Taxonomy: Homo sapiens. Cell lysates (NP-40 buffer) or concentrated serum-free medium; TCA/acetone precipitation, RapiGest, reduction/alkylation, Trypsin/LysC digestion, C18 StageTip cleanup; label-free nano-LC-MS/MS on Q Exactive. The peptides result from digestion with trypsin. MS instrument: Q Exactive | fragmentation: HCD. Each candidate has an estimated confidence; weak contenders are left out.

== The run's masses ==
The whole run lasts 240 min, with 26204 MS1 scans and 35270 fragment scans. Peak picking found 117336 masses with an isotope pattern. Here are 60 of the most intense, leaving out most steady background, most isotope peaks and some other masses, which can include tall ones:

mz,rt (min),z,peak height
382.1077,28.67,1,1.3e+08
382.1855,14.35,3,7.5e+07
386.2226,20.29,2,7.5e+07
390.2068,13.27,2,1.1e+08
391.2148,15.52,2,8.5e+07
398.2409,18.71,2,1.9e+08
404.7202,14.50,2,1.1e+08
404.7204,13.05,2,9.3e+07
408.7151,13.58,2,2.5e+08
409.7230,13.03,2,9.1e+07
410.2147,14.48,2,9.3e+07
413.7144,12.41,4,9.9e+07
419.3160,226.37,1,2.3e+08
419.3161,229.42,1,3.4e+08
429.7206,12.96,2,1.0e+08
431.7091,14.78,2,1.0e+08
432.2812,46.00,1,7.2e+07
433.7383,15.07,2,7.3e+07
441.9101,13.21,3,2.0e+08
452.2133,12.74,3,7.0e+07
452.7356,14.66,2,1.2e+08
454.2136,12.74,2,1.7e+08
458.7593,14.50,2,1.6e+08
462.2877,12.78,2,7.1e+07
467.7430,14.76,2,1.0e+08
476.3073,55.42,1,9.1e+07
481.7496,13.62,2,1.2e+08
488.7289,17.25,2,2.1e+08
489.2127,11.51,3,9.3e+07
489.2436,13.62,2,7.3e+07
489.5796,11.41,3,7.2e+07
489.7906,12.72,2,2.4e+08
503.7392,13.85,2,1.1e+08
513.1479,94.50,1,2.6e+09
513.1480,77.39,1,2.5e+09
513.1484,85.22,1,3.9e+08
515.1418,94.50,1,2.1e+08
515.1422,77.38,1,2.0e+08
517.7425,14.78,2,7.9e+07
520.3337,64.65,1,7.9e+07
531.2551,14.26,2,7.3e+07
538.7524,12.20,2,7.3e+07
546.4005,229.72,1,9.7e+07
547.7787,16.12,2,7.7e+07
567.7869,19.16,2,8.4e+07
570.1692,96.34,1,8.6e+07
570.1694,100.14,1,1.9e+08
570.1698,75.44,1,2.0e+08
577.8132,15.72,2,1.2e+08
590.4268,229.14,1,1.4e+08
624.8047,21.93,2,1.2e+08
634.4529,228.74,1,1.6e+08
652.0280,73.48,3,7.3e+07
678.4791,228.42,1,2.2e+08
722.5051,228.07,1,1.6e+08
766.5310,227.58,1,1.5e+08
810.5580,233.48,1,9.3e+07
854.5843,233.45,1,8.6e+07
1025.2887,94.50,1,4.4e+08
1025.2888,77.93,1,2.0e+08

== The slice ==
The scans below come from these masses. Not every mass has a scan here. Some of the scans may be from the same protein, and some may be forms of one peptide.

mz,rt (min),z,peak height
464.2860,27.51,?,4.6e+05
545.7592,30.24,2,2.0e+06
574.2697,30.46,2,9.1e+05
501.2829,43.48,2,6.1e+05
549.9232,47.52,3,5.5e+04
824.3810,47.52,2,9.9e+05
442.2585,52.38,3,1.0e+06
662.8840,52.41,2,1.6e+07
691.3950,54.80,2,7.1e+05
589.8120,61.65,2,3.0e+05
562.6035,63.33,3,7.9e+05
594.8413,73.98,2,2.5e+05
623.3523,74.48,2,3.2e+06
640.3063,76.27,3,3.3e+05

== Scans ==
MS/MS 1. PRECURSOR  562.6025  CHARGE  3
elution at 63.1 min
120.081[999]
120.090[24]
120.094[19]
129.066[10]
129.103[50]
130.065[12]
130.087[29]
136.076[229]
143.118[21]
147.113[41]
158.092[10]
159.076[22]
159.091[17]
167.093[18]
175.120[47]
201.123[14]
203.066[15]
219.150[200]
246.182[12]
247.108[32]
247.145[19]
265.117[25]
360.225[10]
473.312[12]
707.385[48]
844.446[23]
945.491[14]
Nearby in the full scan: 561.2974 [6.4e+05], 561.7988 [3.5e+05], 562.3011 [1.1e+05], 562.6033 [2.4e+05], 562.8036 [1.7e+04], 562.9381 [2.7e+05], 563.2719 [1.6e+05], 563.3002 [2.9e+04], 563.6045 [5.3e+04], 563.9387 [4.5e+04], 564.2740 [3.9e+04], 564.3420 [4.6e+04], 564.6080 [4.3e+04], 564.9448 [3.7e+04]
Peptide: FVSDYETHGAGFSIR
Probability correct: 0.90
Identified fragments: y1 (175.120); y7 (707.385); y8 (844.446); y9 (945.491); b2 (247.145); y1-NH3 (158.092); a2 (219.150); int. GA (129.066); int. SI (201.123); int. SD (203.066); immonium F (120.081); immonium Y (136.076)

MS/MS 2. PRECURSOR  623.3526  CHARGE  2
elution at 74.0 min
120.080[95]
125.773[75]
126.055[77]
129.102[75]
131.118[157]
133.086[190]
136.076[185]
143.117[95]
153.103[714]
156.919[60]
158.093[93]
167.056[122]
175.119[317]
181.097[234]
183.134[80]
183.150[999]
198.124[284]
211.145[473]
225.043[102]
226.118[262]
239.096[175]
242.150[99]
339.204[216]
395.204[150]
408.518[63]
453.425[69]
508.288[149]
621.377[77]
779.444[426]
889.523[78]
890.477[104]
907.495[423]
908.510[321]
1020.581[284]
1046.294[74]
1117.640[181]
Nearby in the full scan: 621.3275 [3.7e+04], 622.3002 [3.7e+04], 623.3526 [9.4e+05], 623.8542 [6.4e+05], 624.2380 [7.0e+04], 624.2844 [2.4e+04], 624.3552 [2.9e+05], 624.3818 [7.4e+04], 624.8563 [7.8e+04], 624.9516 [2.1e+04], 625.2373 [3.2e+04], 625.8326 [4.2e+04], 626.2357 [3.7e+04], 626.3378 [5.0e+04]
Peptide: (cam)-APLQGTLLGYR
Probability correct: 0.85
Identified fragments: y1 (175.119); y3 (395.204); y4 (508.288); y5 (621.377); y7 (779.444); y8 (907.495); y9 (1020.581); y10 (1117.640); b2 (226.118); b3 (339.204); b9 (908.510); y1-NH3 (158.093); y8-NH3 (890.477); a2 (198.124); int. PL-CO (183.150); int. PL (211.145); int. LQ (242.150); immonium Y (136.076)

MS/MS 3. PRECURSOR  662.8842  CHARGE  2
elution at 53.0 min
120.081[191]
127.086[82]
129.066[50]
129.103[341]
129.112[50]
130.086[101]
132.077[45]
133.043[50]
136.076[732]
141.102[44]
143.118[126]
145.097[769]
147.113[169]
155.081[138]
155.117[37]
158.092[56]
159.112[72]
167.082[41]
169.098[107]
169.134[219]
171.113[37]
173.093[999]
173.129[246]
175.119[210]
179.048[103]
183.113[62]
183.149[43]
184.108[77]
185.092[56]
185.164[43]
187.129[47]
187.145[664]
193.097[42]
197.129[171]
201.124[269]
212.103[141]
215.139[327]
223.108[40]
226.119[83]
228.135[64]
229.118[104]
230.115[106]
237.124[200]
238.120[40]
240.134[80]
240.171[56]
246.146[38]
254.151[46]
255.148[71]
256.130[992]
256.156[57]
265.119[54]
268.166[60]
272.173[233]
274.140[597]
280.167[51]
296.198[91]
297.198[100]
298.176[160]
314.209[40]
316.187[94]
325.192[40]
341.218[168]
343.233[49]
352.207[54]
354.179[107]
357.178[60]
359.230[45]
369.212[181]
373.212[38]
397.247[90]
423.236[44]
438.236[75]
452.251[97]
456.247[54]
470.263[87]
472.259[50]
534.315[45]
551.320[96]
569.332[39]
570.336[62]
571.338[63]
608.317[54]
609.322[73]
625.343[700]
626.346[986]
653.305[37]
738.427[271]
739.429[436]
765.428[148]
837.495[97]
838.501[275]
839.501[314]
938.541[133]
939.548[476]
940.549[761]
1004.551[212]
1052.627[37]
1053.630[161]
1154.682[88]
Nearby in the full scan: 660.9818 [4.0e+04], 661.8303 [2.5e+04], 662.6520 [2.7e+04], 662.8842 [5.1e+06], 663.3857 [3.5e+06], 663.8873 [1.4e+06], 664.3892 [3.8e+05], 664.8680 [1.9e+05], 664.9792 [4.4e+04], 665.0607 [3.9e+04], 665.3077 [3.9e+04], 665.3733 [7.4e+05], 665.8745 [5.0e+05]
Peptide: TATITVLPQQPR
Probability correct: 0.99
Identified fragments: y1 (175.119); y2 (272.173); y5 (625.343); y6 (738.427); y7 (837.495); y8 (938.541); b2 (173.093); b3 (274.140); y1-NH3 (158.092); y2-NH3 (255.148); y5-NH3 (608.317); b2-H2O (155.081); b3-H2O (256.130); b4-H2O (369.212); b5-H2O (470.263); b6-H2O (569.332); a2 (145.097); a3 (246.146); int. ITV-H2O (296.198); int. TIT-H2O (298.176); int. ITV (314.209); int. TIT (316.187); int. PQQ (354.179)

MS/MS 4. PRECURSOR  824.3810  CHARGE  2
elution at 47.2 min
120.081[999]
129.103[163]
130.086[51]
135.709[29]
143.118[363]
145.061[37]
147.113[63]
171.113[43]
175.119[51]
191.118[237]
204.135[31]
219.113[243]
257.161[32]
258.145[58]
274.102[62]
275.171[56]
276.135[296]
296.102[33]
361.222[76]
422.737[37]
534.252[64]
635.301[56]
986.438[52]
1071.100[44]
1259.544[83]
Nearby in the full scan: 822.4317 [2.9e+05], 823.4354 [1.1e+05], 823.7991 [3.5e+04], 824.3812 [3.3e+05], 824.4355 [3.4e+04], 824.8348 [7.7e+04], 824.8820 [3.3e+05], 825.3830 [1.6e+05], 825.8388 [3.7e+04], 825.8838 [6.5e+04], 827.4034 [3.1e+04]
Peptide: FAGIDGTSTYTSGDQK
Probability correct: 0.99
Identified fragments: y1 (147.113); y2 (275.171); y5 (534.252); y6 (635.301); y9 (986.438); y12 (1259.544); b2 (219.113); b3 (276.135); y1-H2O (129.103); y1-NH3 (130.086); y2-H2O (257.161); y2-NH3 (258.145); a2 (191.118); int. GI-CO (143.118); int. SG (145.061); int. GI (171.113); int. DGT (274.102); immonium F (120.081)

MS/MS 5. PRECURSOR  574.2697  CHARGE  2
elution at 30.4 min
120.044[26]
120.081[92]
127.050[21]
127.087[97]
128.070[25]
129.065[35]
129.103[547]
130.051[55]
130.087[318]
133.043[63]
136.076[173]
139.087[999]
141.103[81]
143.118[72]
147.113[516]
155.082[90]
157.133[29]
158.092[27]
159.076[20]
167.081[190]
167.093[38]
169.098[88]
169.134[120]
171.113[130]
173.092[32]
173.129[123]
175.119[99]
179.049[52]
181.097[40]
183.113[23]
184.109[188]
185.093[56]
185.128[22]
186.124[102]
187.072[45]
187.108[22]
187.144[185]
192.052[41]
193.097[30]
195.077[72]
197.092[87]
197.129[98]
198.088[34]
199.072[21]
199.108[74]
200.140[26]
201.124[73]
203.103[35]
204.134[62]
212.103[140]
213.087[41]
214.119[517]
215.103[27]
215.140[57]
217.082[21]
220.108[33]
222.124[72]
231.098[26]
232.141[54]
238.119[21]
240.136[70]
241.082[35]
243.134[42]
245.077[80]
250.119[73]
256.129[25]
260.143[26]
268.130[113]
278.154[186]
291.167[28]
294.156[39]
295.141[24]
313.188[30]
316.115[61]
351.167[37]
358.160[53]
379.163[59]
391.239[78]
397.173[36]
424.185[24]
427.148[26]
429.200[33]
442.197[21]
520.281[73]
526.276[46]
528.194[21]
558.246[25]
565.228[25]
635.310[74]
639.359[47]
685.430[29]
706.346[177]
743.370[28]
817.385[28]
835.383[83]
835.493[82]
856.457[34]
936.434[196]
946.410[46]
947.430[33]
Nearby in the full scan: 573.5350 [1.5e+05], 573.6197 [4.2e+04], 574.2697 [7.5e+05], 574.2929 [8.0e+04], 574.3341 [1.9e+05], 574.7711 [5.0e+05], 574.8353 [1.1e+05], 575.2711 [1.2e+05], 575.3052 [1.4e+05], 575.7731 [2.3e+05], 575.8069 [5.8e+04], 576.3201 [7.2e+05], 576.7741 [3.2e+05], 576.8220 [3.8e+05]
Peptide: (cam)-GPTEADELMK
Probability correct: 0.65
Identified fragments: y1 (147.113); y2 (278.154); y3 (391.239); y4 (520.281); y5 (635.310); y6 (706.346); y7 (835.383); y8 (936.434); b2 (212.103); b4 (442.197); y1-H2O (129.103); y1-NH3 (130.087); y2-H2O (260.143); y7-H2O (817.385); b3-H2O (295.141); b4-H2O (424.185); a2 (184.109); int. EAD (316.115); int. DEL (358.160); int. ADEL (429.200)

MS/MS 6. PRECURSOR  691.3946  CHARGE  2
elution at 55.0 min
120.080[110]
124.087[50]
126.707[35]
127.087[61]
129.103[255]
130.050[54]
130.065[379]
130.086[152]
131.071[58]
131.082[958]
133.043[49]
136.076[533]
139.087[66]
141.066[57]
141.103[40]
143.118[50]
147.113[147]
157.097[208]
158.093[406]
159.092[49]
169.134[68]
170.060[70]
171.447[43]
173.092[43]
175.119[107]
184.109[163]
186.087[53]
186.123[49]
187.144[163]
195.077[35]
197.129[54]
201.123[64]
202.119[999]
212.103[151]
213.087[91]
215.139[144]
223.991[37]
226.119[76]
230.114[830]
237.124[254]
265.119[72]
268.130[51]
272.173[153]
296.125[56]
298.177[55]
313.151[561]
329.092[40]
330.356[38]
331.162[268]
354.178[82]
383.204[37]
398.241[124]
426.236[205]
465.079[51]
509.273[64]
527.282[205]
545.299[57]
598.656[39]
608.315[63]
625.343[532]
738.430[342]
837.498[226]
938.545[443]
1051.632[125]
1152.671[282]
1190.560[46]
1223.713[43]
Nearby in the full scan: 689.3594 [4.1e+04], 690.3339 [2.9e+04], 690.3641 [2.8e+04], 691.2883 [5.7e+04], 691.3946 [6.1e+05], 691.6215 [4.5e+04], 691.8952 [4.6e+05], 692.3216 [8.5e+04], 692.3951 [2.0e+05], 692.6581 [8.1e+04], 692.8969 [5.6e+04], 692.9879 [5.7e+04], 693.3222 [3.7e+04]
Compared with scan 3, the neutral mass is about 57.02 Da heavier. Recurring here: scan 3's y1, y2, y5, y6, y7 and y8. Shifted by that mass: scan 3's b2 to 230.114, b3 to 331.162.
Peptide: (cam)-TATITVLPQQPR
Probability correct: 0.85
Identified fragments: y1 (175.119); y2 (272.173); y5 (625.343); y6 (738.430); y7 (837.498); y8 (938.545); y9 (1051.632); y10 (1152.671); y11 (1223.713); b2 (230.114); b3 (331.162); b5 (545.299); y1-NH3 (158.093); y3-NH3 (383.204); y5-NH3 (608.315); b2-H2O (212.103); b3-H2O (313.151); b4-H2O (426.236); b5-H2O (527.282); a1 (131.082); a2 (202.119); int. AT (173.092); int. TI-CO (187.144); int. TI-H2O (197.129); int. TV (201.123); int. TI (215.139); int. PQ (226.119); int. PQQ (354.178)

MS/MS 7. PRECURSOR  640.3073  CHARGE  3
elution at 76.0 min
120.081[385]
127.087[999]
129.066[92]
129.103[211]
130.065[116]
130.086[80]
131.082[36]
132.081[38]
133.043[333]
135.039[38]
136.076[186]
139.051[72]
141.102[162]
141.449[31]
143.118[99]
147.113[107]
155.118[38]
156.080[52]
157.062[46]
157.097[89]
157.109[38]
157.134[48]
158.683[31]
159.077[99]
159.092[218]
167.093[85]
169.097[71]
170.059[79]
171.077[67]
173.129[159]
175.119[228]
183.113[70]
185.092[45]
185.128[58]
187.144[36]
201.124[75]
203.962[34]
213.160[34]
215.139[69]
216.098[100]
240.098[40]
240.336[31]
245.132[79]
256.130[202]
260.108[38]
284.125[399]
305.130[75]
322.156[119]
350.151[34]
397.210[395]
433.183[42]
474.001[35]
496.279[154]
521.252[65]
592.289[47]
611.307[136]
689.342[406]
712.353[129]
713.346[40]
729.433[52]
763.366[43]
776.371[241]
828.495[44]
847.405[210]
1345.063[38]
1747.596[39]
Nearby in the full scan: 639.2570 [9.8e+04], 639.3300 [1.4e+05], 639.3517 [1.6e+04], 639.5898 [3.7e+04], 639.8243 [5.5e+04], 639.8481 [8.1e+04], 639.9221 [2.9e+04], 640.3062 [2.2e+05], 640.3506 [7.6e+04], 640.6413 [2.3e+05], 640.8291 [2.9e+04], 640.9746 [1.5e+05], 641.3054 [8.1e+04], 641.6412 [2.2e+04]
Peptide: (cam)-PEIVDTC(cam)SLASPASVC(cam)R
Probability correct: 0.75
Identified fragments: y1 (175.119); y4 (521.252); y5 (592.289); y6 (689.342); y7 (776.371); y8 (847.405); b2 (284.125); b3 (397.210); b4 (496.279); b5 (611.307); b6 (712.353); y1-H2O (157.109); a1 (127.087); a2 (256.130); int. AS-CO (131.082); int. PA-CO (141.102); int. SP-CO (157.097); int. LA-CO (157.134); int. AS (159.077); int. PA (169.097); int. SL-CO (173.129); int. SL-H2O (183.113); int. SP (185.092); int. LA (185.128); int. SL (201.124); int. IV (213.160); int. VC(cam) (260.108); immonium C(cam) (133.043)

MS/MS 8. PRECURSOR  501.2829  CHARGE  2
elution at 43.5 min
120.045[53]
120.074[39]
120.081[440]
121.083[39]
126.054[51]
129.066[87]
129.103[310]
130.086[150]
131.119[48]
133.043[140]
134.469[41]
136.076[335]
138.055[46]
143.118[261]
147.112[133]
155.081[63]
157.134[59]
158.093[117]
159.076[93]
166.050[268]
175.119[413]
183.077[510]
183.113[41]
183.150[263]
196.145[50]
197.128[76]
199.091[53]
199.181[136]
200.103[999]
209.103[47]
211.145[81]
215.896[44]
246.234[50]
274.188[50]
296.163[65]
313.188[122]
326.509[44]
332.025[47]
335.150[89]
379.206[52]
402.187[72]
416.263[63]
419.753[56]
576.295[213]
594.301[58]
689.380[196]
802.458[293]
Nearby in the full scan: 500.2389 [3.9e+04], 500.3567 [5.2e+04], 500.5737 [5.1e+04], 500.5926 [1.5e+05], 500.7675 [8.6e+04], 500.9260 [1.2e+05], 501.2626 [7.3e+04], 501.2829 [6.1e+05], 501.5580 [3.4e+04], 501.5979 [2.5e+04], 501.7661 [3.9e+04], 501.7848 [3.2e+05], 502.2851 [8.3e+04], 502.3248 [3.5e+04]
Peptide: AQLLC(cam)QLR
Probability correct: 0.99
Identified fragments: y1 (175.119); y3 (416.263); y4 (576.295); y5 (689.380); y6 (802.458); b2 (200.103); b3 (313.188); y1-NH3 (158.093); b2-NH3 (183.077); b3-NH3 (296.163); immonium C(cam) (133.043)

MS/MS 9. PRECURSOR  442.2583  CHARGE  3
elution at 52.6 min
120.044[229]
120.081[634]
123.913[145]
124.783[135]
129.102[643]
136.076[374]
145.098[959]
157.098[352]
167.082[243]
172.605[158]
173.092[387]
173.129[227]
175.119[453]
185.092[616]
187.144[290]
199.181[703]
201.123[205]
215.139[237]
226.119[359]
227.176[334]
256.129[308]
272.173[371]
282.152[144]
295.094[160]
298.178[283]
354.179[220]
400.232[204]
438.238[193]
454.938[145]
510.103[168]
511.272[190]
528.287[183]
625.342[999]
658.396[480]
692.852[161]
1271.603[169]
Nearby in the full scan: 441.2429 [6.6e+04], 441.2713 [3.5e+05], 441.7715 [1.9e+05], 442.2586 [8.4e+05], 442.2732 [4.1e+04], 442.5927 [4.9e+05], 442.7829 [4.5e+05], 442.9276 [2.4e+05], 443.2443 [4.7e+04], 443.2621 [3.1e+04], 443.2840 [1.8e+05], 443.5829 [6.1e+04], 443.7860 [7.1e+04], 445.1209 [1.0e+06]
The same neutral mass as scan 3, in a different charge state and at about the same time. Shared peaks include scan 3's b2, y1, y2 and y5.
Peptide: TATITVLPQQPR
Probability correct: 0.99
Identified fragments: y1 (175.119); y2 (272.173); y3 (400.232); y4 (528.287); y5 (625.342); b2 (173.092); y4-NH3 (511.272); b3-H2O (256.129); a2 (145.098); int. PQQ (354.179)

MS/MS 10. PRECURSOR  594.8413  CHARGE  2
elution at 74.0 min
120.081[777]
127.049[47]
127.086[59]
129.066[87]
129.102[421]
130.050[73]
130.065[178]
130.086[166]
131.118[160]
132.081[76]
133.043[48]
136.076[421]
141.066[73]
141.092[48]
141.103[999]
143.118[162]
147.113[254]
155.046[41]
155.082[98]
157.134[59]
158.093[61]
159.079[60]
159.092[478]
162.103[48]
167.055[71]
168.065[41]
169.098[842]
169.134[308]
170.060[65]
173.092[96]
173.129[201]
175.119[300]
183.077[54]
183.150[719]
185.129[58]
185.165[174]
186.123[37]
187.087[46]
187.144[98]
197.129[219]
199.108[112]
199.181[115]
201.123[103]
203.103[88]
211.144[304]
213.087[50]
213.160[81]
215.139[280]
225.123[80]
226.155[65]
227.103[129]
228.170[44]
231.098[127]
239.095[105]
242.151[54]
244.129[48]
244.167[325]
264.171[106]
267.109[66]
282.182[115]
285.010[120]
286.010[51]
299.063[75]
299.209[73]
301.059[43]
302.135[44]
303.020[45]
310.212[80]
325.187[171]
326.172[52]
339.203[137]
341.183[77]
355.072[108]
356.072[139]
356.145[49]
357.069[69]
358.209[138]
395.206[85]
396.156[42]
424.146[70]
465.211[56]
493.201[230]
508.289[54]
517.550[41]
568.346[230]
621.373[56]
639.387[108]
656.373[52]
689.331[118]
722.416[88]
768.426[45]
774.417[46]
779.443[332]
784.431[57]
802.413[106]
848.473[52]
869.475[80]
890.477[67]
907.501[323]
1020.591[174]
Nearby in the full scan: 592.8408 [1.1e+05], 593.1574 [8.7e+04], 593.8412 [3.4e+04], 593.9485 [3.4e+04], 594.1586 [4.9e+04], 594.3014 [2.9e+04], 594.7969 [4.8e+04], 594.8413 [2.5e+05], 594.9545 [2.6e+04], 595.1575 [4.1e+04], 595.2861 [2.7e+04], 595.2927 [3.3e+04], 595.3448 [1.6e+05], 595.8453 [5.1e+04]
Compared with scan 2, this peptide measures about 57.02 Da lighter. Shared peaks include scan 2's y1, y3, y4, y5, y7, y8 and y9. Moved by the same mass: that scan's b2 to 169.098, b3 to 282.182.
Peptide: APLQGTLLGYR
Probability correct: 0.99
Identified fragments: y1 (175.119); y3 (395.206); y4 (508.289); y5 (621.373); y6 (722.416); y7 (779.443); y8 (907.501); y9 (1020.591); b2 (169.098); b3 (282.182); y1-NH3 (158.093); y8-NH3 (890.477); b3-H2O (264.171); a2 (141.103); int. PLQ (339.203); immonium Y (136.076)

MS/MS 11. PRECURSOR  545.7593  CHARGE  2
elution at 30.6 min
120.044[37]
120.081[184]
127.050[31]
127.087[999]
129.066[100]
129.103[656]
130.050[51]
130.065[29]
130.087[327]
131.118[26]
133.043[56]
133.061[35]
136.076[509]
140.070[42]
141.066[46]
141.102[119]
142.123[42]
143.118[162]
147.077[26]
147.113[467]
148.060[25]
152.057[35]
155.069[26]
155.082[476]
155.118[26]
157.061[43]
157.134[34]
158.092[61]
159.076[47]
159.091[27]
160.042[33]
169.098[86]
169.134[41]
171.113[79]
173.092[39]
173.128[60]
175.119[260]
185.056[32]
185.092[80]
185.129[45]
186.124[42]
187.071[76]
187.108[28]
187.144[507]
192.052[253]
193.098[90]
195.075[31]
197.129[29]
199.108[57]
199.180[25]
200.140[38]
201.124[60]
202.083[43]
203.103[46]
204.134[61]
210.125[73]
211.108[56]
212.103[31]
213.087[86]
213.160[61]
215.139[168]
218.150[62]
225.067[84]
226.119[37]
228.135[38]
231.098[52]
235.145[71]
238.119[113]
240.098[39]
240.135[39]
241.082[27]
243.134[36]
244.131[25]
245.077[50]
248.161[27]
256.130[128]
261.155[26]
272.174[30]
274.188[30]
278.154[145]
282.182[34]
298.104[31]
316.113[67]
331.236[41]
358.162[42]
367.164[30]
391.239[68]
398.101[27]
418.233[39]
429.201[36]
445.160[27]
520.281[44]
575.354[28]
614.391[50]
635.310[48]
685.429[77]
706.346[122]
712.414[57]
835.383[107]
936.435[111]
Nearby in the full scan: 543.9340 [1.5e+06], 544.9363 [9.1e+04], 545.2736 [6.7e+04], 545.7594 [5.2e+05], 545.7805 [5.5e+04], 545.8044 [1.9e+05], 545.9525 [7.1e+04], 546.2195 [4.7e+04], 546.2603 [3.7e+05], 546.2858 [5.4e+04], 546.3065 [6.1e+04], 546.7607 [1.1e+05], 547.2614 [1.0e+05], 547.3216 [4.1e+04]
Peptide: GPTEADELMK
Probability correct: 0.99
Identified fragments: y1 (147.113); y2 (278.154); y3 (391.239); y4 (520.281); y5 (635.310); y6 (706.346); y7 (835.383); y8 (936.435); b2 (155.082); b3 (256.130); y1-H2O (129.103); y1-NH3 (130.087); b3-H2O (238.119); b4-H2O (367.164); a2 (127.087); a3 (228.135); int. EAD-H2O (298.104); int. EAD (316.113); int. DEL (358.162); int. ADEL (429.201); int. EADE (445.160)

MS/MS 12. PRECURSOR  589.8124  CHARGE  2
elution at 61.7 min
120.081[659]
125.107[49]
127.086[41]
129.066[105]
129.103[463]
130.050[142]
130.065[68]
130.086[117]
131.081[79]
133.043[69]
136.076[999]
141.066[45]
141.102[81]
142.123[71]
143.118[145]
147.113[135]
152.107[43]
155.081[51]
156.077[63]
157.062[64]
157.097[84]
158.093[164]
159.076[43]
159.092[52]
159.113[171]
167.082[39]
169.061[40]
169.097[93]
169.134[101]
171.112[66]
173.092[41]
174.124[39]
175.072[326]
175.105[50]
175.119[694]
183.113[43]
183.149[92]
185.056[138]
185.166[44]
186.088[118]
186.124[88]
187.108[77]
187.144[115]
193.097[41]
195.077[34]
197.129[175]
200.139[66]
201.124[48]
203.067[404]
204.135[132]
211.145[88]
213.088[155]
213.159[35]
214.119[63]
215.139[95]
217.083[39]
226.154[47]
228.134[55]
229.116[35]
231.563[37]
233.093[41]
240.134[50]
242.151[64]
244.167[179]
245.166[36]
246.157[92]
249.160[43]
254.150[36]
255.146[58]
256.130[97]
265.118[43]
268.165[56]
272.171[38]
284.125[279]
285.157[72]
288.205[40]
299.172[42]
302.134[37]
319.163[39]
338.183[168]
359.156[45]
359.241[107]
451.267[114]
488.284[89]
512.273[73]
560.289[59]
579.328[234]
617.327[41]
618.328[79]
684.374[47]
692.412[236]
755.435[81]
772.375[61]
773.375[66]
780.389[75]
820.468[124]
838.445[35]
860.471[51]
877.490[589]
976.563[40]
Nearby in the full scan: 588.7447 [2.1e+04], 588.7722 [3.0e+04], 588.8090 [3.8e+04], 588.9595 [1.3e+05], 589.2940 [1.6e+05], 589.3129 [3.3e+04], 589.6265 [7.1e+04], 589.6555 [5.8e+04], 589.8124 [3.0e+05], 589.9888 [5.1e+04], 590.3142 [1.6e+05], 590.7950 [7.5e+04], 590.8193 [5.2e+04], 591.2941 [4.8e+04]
Peptide: DSVGQLQLYR
Probability correct: 0.99
Identified fragments: y1 (175.119); y2 (338.183); y3 (451.267); y4 (579.328); y5 (692.412); y6 (820.468); y7 (877.490); y8 (976.563); b2 (203.067); b3 (302.134); b4 (359.156); y1-NH3 (158.093); y7-NH3 (860.471); b2-H2O (185.056); b3-H2O (284.125); a2 (175.072); int. VG-CO (129.103); int. VG (157.097); int. SV-CO (159.113); int. SV-H2O (169.097); int. GQ (186.088); int. SV (187.108); int. QL (242.151); int. VGQ (285.157); int. GQL (299.172); immonium Y (136.076)

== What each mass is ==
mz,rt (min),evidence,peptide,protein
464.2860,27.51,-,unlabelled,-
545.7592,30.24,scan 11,GPTEADELMK,G6PD
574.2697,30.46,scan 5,(cam)-GPTEADELMK (uncertain),"G6PD, if the peptide is right"
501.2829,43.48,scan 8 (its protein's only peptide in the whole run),AQLLC(cam)QLR,ST6GAL2 (rests on one peptide)
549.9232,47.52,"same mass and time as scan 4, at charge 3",FAGIDGTSTYTSGDQK,TGFB2
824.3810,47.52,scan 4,FAGIDGTSTYTSGDQK,TGFB2
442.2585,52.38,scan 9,TATITVLPQQPR,AXL
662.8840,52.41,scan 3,TATITVLPQQPR,AXL
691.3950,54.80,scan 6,(cam)-TATITVLPQQPR,AXL
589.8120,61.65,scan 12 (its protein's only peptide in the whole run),DSVGQLQLYR,ATF6B (rests on one peptide)
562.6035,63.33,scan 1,FVSDYETHGAGFSIR,NRP1
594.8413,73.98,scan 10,APLQGTLLGYR,AXL
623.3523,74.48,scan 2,(cam)-APLQGTLLGYR,AXL
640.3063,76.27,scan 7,(cam)-PEIVDTC(cam)SLASPASVC(cam)R (uncertain),"LTA4H, if the peptide is right"

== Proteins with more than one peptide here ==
- Scans 2, 3, 6, 9 and 10: 2 peptides of Tyrosine-protein kinase receptor UFO (AXL, P30530). These scans cover residues 218-229 and 358-368 of its 894 residues.